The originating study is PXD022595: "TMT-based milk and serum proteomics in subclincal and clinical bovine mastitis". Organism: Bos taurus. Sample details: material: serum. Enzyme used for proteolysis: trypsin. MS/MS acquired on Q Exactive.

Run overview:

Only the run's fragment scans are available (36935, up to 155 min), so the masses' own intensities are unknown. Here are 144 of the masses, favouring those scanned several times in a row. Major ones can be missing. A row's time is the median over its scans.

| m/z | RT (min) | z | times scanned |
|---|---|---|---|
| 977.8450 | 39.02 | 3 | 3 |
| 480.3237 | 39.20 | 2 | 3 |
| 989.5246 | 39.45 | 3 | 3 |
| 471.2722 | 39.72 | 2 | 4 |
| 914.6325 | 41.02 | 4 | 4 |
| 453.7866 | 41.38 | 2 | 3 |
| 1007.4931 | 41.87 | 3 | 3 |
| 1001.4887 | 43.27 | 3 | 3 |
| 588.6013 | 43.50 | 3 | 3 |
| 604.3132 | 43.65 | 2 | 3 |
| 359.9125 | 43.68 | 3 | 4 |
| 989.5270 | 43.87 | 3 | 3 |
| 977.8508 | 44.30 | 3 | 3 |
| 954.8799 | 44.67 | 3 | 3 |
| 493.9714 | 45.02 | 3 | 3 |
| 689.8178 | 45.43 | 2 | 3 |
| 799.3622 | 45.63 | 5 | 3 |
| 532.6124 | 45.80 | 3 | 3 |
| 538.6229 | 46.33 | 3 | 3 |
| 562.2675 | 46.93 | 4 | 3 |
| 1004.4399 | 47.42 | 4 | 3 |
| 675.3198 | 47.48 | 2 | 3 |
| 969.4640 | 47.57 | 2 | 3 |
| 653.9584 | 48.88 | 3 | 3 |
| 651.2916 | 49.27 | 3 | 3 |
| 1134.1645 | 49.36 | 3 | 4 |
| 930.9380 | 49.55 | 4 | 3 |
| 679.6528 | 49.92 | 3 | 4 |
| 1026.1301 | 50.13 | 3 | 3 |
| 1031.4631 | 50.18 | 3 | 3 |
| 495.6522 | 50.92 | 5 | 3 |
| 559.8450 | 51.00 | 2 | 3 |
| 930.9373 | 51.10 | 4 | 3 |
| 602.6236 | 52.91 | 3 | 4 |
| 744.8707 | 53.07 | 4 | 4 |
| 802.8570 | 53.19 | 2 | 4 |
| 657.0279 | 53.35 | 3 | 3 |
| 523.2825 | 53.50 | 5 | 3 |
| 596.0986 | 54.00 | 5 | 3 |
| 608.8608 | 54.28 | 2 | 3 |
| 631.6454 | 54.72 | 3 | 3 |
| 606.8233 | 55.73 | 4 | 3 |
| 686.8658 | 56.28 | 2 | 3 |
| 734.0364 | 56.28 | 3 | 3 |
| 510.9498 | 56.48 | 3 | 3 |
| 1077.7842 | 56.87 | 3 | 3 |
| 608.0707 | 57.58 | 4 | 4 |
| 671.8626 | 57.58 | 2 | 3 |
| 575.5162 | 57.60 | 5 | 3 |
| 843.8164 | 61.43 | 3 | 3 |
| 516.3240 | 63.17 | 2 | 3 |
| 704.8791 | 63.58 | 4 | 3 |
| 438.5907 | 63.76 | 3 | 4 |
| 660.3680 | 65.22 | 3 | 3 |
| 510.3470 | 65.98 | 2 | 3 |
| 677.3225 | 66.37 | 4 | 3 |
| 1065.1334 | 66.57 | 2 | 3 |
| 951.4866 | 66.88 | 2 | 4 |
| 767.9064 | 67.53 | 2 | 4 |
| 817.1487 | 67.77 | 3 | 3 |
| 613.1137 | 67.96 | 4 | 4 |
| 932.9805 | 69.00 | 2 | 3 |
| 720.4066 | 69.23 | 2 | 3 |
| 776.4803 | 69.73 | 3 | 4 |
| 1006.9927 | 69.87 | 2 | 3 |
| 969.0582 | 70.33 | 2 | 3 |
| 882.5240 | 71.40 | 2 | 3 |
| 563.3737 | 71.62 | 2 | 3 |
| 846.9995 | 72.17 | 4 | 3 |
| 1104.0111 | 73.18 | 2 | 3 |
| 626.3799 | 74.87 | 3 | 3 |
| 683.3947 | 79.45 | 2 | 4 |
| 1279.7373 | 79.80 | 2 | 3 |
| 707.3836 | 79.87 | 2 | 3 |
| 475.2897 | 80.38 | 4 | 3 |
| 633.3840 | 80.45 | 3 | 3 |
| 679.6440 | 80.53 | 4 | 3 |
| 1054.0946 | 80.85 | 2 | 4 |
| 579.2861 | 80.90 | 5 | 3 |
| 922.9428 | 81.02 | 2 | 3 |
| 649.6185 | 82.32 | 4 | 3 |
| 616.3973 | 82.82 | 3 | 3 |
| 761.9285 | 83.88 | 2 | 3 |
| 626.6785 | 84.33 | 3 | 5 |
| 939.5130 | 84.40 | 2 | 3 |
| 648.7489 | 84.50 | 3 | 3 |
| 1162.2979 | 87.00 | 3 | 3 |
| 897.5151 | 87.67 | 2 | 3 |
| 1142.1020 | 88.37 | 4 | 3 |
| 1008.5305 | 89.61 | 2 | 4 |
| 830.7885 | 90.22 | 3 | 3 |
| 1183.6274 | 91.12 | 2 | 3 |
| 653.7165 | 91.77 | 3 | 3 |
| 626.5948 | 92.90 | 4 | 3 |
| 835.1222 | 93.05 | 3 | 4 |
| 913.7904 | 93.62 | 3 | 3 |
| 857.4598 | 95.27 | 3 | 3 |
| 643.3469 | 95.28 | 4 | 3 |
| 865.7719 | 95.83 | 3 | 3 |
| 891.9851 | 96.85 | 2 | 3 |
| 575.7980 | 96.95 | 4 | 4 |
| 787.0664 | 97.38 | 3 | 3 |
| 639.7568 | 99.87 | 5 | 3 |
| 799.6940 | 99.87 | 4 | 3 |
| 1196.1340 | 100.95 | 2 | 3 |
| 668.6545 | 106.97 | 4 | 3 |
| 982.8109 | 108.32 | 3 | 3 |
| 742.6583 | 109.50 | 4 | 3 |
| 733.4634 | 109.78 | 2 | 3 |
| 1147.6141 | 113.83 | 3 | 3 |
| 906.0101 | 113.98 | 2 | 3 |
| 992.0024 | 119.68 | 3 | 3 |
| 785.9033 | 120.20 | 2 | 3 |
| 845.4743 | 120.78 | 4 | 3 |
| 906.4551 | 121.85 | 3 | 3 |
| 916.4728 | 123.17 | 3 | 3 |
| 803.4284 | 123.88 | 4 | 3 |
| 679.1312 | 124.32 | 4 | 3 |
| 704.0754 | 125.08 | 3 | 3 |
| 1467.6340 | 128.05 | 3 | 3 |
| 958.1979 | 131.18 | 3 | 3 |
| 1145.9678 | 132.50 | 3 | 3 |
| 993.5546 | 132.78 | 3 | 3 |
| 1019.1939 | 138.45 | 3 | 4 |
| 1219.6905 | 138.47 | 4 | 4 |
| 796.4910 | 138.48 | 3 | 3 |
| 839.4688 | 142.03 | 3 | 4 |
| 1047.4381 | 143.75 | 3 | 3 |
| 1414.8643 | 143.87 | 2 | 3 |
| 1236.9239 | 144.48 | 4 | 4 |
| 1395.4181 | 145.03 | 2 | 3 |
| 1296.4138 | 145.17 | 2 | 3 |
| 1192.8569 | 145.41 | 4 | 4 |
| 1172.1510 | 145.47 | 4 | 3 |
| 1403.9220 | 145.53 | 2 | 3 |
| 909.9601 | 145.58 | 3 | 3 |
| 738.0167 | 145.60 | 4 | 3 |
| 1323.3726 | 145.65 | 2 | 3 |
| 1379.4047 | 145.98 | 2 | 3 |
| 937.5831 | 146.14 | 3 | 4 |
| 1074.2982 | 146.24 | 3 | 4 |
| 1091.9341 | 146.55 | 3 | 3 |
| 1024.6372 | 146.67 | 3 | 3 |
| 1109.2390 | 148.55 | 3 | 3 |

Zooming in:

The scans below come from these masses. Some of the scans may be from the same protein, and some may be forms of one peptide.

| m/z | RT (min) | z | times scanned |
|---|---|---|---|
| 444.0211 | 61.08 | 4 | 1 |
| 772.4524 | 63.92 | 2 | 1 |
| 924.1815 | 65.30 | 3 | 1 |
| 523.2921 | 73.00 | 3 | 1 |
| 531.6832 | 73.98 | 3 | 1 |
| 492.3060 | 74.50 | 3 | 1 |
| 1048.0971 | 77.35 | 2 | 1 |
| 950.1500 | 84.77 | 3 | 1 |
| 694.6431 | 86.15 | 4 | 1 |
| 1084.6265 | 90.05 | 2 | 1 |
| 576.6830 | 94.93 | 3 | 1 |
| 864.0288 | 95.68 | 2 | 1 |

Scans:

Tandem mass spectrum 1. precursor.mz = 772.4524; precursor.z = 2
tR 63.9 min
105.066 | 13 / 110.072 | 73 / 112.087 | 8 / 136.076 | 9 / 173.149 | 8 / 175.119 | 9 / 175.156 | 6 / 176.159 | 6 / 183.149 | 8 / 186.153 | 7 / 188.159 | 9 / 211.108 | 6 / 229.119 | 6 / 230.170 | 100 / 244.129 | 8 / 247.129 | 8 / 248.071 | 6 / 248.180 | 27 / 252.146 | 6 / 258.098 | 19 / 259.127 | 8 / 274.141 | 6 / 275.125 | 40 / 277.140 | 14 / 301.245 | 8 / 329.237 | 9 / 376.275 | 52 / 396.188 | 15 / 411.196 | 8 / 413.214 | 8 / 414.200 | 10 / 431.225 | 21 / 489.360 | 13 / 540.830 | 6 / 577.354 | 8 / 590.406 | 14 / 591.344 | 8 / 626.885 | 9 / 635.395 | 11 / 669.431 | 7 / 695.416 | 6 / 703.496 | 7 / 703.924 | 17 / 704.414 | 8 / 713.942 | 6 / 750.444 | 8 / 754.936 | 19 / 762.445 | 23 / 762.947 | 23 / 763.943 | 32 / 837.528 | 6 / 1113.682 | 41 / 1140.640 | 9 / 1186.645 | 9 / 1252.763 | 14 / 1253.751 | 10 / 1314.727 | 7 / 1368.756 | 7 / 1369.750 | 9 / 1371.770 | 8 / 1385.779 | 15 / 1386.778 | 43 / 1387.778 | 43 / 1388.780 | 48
Best hit: HHRPGQQITLK[TMT6plex]
P(correct): 0.99
From: Complement C3 (C3, Q2UVX4)
Identified fragments:
y1	376.275
y2	489.360
y3	590.406
y4	703.496
y8	1113.682
y9++	635.395
y10++	703.924
b2	275.125
b3	431.225
y9-NH3	1252.763
y9-NH3++	626.885
y10-NH3++	695.416
b3-H2O	413.214
b3-NH3	414.200
a2	247.129
precursor-NH3++	763.943
PGQQ internal	411.196
immonium H	110.072
immonium R-NH3	112.087
intact tag	230.170

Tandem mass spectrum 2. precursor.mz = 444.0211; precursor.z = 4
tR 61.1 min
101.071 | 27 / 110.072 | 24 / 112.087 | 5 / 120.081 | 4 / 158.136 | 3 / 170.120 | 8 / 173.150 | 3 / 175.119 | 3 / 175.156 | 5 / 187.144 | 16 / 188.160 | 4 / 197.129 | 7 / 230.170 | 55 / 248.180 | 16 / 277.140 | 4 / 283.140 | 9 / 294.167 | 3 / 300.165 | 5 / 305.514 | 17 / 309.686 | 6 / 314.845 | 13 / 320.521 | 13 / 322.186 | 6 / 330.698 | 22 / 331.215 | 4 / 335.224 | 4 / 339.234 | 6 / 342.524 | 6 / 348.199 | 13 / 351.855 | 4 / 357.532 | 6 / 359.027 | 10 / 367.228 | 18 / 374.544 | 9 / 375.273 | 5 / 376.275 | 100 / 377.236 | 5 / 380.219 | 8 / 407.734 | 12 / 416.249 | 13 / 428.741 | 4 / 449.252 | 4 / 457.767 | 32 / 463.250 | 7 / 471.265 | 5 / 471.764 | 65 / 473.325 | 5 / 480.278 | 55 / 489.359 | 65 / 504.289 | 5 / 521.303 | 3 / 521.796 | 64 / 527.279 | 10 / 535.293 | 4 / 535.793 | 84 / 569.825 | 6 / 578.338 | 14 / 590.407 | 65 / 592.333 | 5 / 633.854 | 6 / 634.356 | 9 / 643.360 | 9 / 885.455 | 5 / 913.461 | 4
Relative to scan 1, this peptide measures about 229.17 Da heavier. Shared peaks include scan 1's y1, y2 and y3. Moved by the same mass: scan 1's b2 to 504.289.
Best hit: [TMT6plex]-HHRPGQQITLK[TMT6plex]
P(correct): 0.99
From: Complement C3 (C3, Q2UVX4)
Identified fragments:
y1	376.275
y2	489.359
y3	590.407
b1	367.228
b2	504.289
b3++	330.698
b5++	407.734
b6++	471.764
b6+++	314.845
b7++	535.793
b7+++	357.532
b8++	592.333
b3-NH3	643.360
b3-NH3++	322.186
b6-NH3++	463.250
b7-NH3++	527.279
b9-H2O++	633.854
a1	339.234
PGQ internal	283.140
HR internal	294.167
immonium Q	101.071
immonium H	110.072
immonium R-NH3	112.087
intact tag	230.170
b9-H2O++ iso1	634.356

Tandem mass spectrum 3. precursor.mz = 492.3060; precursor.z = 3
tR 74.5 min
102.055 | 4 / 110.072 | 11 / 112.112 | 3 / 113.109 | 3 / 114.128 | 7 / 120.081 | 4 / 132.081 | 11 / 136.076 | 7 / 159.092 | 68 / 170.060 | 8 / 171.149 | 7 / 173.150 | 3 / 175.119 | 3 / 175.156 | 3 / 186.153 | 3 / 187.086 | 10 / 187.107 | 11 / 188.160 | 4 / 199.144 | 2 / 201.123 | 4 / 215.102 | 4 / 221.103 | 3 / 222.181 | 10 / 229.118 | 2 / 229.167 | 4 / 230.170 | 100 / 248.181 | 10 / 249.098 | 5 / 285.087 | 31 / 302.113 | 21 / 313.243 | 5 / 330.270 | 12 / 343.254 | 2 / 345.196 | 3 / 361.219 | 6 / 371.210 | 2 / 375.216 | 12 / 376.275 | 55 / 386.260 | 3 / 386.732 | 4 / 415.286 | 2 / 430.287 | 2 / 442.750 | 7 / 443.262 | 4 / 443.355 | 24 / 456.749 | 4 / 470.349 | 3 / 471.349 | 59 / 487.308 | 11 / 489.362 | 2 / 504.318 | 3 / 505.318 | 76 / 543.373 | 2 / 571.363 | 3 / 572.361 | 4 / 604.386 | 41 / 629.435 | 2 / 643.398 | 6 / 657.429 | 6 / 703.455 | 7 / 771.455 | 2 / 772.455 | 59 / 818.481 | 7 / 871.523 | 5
Best hit: K[TMT6plex]IWDVVEK[TMT6plex]
P(correct): 0.90
From: Complement C3 (C3, Q2UVX4)
Identified fragments:
y1	376.275
y2	505.318
y3	604.386
y4	703.455
y5	818.481
b2	471.349
b3	657.429
b4	772.455
b4++	386.732
b5	871.523
y2-H2O	487.308
a1	330.270
a2	443.355
a3	629.435
VV-CO internal	171.149
DV-CO internal	187.107
VV internal	199.144
VE-CO internal	201.123
DV internal	215.102
VE internal	229.118
WD internal	302.113
immonium E	102.055
immonium W	159.092
intact tag	230.170

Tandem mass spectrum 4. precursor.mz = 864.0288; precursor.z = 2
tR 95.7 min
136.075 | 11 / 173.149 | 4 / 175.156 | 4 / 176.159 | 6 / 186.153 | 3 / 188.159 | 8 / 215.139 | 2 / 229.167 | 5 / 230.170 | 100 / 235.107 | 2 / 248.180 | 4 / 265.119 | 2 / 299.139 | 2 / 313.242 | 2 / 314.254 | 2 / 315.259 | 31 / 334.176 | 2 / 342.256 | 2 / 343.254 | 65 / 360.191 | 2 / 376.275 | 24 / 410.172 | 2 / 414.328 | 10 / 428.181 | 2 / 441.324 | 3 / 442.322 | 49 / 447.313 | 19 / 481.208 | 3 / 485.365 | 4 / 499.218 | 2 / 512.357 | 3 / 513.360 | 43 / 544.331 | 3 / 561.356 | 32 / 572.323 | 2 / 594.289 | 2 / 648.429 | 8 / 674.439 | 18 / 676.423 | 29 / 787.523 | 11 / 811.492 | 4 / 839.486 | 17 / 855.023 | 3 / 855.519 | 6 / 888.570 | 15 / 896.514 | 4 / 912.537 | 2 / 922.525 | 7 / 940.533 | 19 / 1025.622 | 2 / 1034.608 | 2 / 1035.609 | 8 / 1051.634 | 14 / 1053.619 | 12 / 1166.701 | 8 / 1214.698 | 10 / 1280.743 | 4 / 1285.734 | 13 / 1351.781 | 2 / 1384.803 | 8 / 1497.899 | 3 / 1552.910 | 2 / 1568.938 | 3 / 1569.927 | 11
Best hit: [TMT6plex]-LVAYYTLINAK[TMT6plex]
P(correct): 0.99
From: Complement C3 (C3, Q2UVX4)
Identified fragments:
y1	376.275
y2	447.313
y3	561.356
y4	674.439
y5	787.523
y6	888.570
y7	1051.634
y8	1214.698
y9	1285.734
y10	1384.803
b1	343.254
b2	442.322
b3	513.360
b4	676.423
b5	839.486
b6	940.533
b7	1053.619
b8	1166.701
b9	1280.743
b10	1351.781
y3-NH3	544.331
y7-NH3	1034.608
b6-H2O	922.525
b7-H2O	1035.609
a1	315.259
a2	414.328
a3	485.365
a4	648.429
a5	811.492
a6	912.537
a7	1025.622
precursor-H2O++	855.023
precursor-NH3++	855.519
TL internal	215.139
AY internal	235.107
YT internal	265.119
VAY internal	334.176
YYT-H2O internal	410.172
YYT internal	428.181
AYYT internal	499.218
immonium Y	136.075
intact tag	230.170

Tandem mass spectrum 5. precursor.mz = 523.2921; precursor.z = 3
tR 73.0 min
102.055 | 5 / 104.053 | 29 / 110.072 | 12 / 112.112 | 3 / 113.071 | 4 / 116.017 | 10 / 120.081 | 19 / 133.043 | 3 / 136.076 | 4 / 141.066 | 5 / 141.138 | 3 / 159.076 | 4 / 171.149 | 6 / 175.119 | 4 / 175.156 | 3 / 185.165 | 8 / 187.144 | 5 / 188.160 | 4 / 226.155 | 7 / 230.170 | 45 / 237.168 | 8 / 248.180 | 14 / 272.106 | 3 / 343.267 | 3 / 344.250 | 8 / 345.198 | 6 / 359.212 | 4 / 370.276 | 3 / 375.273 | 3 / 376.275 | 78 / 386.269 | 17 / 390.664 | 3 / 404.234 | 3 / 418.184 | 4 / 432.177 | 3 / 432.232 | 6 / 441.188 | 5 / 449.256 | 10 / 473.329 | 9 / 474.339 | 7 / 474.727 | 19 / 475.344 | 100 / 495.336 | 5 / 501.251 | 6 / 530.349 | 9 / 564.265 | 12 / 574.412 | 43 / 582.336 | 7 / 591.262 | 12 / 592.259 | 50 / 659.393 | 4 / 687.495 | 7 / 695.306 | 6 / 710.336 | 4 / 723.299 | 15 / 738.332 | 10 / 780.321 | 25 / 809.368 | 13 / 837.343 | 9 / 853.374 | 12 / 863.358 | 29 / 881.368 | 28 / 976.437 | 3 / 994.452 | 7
Best hit: [TMT6plex]-DSC[Carbamidomethyl]MGTLVVK[TMT6plex]
P(correct): 0.99
From: Complement C3 (C3, Q2UVX4)
Identified fragments:
y1	376.275
y2	475.344
y3	574.412
y4	687.495
y4++	344.250
b1	345.198
b2	432.232
b3	592.259
b4	723.299
b5	780.321
b6	881.368
b7	994.452
b6-H2O	863.358
b7-H2O	976.437
a2	404.234
a3	564.265
a4	695.306
a6	853.374
GT-H2O internal	141.066
GT internal	159.076
immonium M	104.053
immonium C(cam)	133.043
intact tag	230.170

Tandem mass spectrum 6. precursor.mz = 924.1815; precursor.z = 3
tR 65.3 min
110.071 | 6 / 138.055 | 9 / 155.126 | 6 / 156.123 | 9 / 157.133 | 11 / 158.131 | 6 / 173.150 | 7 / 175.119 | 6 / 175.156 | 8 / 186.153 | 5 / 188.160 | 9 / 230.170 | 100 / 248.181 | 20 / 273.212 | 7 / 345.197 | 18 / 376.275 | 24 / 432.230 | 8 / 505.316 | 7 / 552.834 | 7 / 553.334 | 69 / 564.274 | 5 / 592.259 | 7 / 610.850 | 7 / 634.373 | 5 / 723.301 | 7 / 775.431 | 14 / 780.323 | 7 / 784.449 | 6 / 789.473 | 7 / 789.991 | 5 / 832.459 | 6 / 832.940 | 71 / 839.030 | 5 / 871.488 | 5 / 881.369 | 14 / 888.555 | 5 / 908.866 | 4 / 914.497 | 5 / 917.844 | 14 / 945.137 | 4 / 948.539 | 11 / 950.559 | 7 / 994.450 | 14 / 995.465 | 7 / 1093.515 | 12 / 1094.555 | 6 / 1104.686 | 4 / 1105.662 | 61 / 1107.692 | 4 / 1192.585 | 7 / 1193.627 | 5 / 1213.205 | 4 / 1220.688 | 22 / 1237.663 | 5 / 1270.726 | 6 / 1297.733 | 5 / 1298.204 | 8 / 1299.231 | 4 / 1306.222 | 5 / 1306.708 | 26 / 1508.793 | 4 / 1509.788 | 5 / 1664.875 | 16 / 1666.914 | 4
Best hit: [TMT6plex]-DSC[Carbamidomethyl]MGTLVVK[TMT6plex]N[Deamidated]GGK[TMT6plex]EEK[TMT6plex] at M+1
P(correct): 0.90
From: Complement C3 (C3, Q2UVX4)
Identified fragments:
y1	376.275
y2	505.316
y6	1105.662
y6++	553.334
y7	1220.688
y7++	610.850
y8++	789.473
y10++	888.555
b1	345.197
b2	432.230
b3	592.259
b4	723.301
b5	780.323
b6	881.369
b7	994.450
b8	1093.515
b9	1192.585
b10++	775.431
b11	1664.875
b11++	832.940
precursor-H2O+++	917.844
intact tag	230.170

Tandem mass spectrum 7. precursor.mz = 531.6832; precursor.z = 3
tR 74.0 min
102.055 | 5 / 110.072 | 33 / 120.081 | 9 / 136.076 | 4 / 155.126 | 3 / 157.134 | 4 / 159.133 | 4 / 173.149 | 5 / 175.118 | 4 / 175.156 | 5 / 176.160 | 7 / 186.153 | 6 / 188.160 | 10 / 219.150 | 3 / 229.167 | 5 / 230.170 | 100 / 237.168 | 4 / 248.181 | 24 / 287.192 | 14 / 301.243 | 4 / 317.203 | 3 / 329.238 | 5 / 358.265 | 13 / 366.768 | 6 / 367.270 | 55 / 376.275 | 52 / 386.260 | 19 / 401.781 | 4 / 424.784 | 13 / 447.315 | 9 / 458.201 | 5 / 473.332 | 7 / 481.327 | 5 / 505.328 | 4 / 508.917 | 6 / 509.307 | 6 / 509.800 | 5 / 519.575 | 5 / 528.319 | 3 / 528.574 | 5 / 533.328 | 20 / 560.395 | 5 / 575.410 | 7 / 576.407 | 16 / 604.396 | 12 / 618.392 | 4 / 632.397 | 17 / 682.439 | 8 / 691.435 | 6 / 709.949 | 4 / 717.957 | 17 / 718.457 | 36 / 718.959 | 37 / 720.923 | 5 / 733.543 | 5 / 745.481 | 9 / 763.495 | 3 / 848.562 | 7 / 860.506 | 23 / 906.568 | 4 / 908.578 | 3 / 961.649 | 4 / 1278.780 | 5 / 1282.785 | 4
Best hit: [TMT6plex]-GVFVLN[Deamidated]K[TMT6plex]K[TMT6plex]
P(correct): 0.99
From: Complement C3 (C3, Q2UVX4)
Identified fragments:
y1	376.275
y2++	367.270
y3	848.562
y3++	424.784
y4	961.649
y4++	481.327
y6++	604.396
b1	287.192
b2	386.260
b3	533.328
b4	632.397
b5	745.481
b6	860.506
a2	358.265
a3	505.328
immonium F	120.081
intact tag	230.170

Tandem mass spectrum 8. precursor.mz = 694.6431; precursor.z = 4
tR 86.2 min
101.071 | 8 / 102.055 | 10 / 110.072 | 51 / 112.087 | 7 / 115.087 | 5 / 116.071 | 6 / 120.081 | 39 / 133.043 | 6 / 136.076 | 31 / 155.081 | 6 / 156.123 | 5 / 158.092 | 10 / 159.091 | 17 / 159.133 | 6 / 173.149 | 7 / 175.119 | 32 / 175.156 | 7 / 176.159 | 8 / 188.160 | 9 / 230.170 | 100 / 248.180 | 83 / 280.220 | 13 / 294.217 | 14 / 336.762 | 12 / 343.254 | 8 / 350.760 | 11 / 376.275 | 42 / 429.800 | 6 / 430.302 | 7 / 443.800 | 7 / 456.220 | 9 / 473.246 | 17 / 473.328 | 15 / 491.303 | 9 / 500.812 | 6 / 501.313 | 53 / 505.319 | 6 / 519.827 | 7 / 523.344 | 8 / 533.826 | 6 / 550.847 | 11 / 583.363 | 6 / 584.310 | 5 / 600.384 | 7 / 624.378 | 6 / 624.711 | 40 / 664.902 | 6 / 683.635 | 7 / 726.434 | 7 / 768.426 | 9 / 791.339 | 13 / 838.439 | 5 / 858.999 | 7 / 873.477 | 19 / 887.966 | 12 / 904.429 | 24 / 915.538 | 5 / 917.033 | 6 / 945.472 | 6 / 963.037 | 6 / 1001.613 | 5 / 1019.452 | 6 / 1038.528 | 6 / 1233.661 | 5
Best hit: [TMT6plex]-K[TMT6plex]IWDVVEK[TMT6plex]ADIGC[Carbamidomethyl]TPGSGR
P(correct): 0.99
From: Complement C3 (C3, Q2UVX4)
Identified fragments:
y1	175.119
y5	473.246
y8	791.339
y9	904.429
y10	1019.452
y14++	838.439
y15++	887.966
y16++	945.472
y17++	1038.528
b1++	294.217
b2++	350.760
b3++	443.800
b4	1001.613
b4++	501.313
b5++	550.847
b6++	600.384
b7++	664.902
b10+++	624.711
y1-NH3	158.092
y5-NH3	456.220
immonium E	102.055
immonium R-NH3	112.087
immonium C(cam)	133.043
immonium W	159.091
intact tag	230.170

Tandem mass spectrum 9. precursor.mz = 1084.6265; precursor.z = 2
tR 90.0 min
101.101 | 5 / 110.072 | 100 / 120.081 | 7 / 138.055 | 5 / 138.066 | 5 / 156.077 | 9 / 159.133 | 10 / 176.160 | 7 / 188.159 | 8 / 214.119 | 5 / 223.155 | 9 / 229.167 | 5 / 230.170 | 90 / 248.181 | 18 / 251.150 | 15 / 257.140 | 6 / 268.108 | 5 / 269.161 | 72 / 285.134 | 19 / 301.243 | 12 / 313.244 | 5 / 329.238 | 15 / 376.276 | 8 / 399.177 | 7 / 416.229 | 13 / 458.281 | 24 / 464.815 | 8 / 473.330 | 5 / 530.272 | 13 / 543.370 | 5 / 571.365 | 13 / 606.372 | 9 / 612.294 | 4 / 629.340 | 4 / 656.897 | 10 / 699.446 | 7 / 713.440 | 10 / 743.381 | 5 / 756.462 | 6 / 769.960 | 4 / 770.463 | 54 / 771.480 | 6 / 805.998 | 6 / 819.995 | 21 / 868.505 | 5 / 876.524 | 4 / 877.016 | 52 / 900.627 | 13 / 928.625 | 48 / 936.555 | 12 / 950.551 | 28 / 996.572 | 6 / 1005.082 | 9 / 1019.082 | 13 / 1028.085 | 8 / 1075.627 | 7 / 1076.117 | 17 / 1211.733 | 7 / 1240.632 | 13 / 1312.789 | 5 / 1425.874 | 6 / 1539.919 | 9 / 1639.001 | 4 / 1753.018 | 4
Best hit: [TMT6plex]-VELK[TMT6plex]PGETLNVNFHL
P(correct): 0.99
From: Complement C3 (C3, Q2UVX4)
Identified fragments:
y2	269.161
y3	416.229
y4	530.272
y5	629.340
y6	743.381
y11	1240.632
b1	329.238
b2	458.281
b3	571.365
b4	928.625
b7	1211.733
b7++	606.372
b8	1312.789
b8++	656.897
b9	1425.874
b9++	713.440
b10	1539.919
b10++	770.463
b11++	819.995
b12	1753.018
b12++	877.016
b13++	950.551
b14++	1019.082
y2-H2O	251.150
b12-NH3++	868.505
a1	301.243
a3	543.370
a4	900.627
precursor-H2O++	1075.627
precursor-NH3++	1076.117
NV internal	214.119
FH-CO internal	257.140
FH internal	285.134
NFH internal	399.177
PGETLN internal	612.294
immonium H	110.072
immonium F	120.081
intact tag	230.170

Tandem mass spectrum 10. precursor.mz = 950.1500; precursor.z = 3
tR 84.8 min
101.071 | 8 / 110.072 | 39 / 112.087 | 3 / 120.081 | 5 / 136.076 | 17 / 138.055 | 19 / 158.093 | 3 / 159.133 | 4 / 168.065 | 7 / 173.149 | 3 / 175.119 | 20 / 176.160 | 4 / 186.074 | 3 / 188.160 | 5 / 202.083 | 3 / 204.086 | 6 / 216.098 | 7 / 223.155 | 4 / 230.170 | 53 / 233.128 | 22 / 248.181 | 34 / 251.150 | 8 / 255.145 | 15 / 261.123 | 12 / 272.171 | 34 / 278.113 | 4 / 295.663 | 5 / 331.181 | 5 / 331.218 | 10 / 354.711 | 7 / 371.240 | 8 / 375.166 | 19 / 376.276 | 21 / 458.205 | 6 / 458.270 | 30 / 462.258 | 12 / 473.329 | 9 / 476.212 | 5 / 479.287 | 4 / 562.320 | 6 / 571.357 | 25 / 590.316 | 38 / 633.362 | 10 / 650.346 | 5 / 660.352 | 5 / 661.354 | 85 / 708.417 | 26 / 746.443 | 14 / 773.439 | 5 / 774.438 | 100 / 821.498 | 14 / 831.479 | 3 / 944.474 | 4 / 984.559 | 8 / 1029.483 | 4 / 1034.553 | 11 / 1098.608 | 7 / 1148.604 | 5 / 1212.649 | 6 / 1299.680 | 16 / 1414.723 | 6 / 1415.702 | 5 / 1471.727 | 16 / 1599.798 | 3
Best hit: [TMT6plex]-TMQALPYNTQGN[Deamidated]SNNYLHLSVPR
P(correct): 0.98
From: Complement C3 (C3, Q2UVX4)
Identified fragments:
y1	175.119
y2	272.171
y3	371.240
y4	458.270
y5	571.357
y6	708.417
y6++	354.711
y7	821.498
y8	984.559
y9	1098.608
y10	1212.649
y11	1299.680
y11++	650.346
y13	1471.727
y14	1599.798
b1	331.218
b2	462.258
b3	590.316
b4	661.354
b5	774.438
b7	1034.553
b8	1148.604
y1-NH3	158.093
y2-NH3	255.145
y18-NH3++	1029.483
a3	562.320
a4	633.362
a5	746.443
precursor-NH3+++	944.474
SN internal	202.083
NT internal	216.098
LH-CO internal	223.155
PY-CO internal	233.128
LH internal	251.150
PY internal	261.123
YN internal	278.113
PYN internal	375.166
PYNT internal	476.212
immonium Q	101.071
immonium H	110.072
immonium R-NH3	112.087
immonium Y	136.076
intact tag	230.170

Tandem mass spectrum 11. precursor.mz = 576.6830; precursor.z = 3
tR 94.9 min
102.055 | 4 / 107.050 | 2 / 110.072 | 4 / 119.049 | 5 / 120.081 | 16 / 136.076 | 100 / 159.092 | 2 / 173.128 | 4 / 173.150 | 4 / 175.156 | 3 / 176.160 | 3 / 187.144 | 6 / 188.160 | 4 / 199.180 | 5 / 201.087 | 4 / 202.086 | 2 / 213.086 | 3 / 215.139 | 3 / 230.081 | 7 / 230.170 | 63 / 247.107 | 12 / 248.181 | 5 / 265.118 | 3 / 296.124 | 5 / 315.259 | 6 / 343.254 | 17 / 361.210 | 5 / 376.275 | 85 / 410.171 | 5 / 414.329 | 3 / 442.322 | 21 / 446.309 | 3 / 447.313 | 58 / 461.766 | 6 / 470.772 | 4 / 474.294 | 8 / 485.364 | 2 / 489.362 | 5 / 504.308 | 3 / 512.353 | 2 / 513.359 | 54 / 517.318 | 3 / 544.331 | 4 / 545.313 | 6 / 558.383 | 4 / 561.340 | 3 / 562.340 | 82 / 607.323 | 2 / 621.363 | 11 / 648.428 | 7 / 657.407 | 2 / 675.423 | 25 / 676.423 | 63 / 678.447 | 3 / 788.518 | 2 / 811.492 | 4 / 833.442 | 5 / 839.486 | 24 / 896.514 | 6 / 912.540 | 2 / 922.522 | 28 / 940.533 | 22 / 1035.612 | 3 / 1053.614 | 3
Relative to scan 4, the neutral mass is about 0.98 Da heavier. The peaks in common include scan 4's b2, b3, b4, b5, b6, b7, y1 and y2. Shifted by that mass: scan 4's y3 to 562.340, y4 to 675.423.
Best hit: [TMT6plex]-LVAYYTLIN[Deamidated]AK[TMT6plex]
P(correct): 0.99
From: Complement C3 (C3, Q2UVX4)
Identified fragments:
y1	376.275
y2	447.313
y3	562.340
y4	675.423
b1	343.254
b2	442.322
b3	513.359
b4	676.423
b5	839.486
b6	940.533
b7	1053.614
y3-H2O	544.331
y3-NH3	545.313
b6-H2O	922.522
b7-H2O	1035.612
a1	315.259
a2	414.329
a3	485.364
a4	648.428
a5	811.492
a6	912.540
TL-CO internal	187.144
TL internal	215.139
YT-H2O internal	247.107
YT internal	265.118
immonium Y	136.076
intact tag	230.170

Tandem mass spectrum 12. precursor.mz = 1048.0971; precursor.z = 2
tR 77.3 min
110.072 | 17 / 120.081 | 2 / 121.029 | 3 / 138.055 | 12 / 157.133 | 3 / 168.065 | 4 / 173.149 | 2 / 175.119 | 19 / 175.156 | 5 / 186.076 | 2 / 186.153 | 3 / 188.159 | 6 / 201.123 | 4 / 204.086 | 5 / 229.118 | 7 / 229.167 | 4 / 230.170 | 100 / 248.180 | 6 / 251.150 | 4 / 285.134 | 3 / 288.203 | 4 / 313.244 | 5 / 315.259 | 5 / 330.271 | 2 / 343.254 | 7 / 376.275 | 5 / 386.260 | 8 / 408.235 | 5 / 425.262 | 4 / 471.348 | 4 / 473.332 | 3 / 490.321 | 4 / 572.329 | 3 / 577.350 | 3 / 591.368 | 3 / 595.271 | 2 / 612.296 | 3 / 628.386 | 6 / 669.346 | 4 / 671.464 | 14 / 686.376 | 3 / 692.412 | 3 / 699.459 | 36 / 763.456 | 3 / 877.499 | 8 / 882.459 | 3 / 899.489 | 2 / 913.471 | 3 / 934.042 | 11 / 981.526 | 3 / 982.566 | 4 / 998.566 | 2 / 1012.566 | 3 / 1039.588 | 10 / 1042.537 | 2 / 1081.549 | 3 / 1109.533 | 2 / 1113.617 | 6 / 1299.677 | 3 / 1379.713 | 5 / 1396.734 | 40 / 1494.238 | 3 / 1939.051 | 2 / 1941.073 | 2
Best hit: VELK[TMT6plex]PGETLNVNFHLR
P(correct): 0.99
From: Complement C3 (C3, Q2UVX4)
Identified fragments:
y1	175.119
y2	288.203
y3	425.262
y4	572.329
y5	686.376
y7	899.489
y8	1012.566
y9	1113.617
y11	1299.677
y12	1396.734
y13++	877.499
y14++	934.042
y15++	998.566
b2	229.118
b4	699.459
b7	982.566
y3-NH3	408.235
y5-NH3	669.346
y7-NH3	882.459
y12-NH3	1379.713
a2	201.123
a4	671.464
precursor-NH3++	1039.588
HL internal	251.150
FH internal	285.134
LK[TMT6plex] internal	471.348
PGETLN internal	612.296
immonium H	110.072
immonium F	120.081
intact tag	230.170

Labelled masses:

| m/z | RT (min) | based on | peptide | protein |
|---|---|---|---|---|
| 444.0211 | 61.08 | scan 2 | [TMT6plex]-HHRPGQQITLK[TMT6plex] | C3 |
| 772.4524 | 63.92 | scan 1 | HHRPGQQITLK[TMT6plex] | C3 |
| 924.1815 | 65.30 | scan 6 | [TMT6plex]-DSC[Carbamidomethyl]MGTLVVK[TMT6plex]N[Deamidated]GGK[TMT6plex]EEK[TMT6plex] at M+1 | C3 |
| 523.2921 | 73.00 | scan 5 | [TMT6plex]-DSC[Carbamidomethyl]MGTLVVK[TMT6plex] | C3 |
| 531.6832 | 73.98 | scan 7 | [TMT6plex]-GVFVLN[Deamidated]K[TMT6plex]K[TMT6plex] | C3 |
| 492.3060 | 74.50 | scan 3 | K[TMT6plex]IWDVVEK[TMT6plex] | C3 |
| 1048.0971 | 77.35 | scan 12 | VELK[TMT6plex]PGETLNVNFHLR | C3 |
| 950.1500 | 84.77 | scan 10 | [TMT6plex]-TMQALPYNTQGN[Deamidated]SNNYLHLSVPR | C3 |
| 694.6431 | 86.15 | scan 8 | [TMT6plex]-K[TMT6plex]IWDVVEK[TMT6plex]ADIGC[Carbamidomethyl]TPGSGR | C3 |
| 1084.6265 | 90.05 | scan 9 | [TMT6plex]-VELK[TMT6plex]PGETLNVNFHL | C3 |
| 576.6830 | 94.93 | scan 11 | [TMT6plex]-LVAYYTLIN[Deamidated]AK[TMT6plex] | C3 |
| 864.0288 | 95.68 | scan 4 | [TMT6plex]-LVAYYTLINAK[TMT6plex] | C3 |

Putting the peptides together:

- Scans 1, 2, 3, 4, 5, 6, 7, 8, 9, 10, 11 and 12: 10 peptides of Complement C3 (C3, Q2UVX4). These scans cover residues 438-476, 529-539, 555-582, 599-606 and 613-631 of its 1661 residues.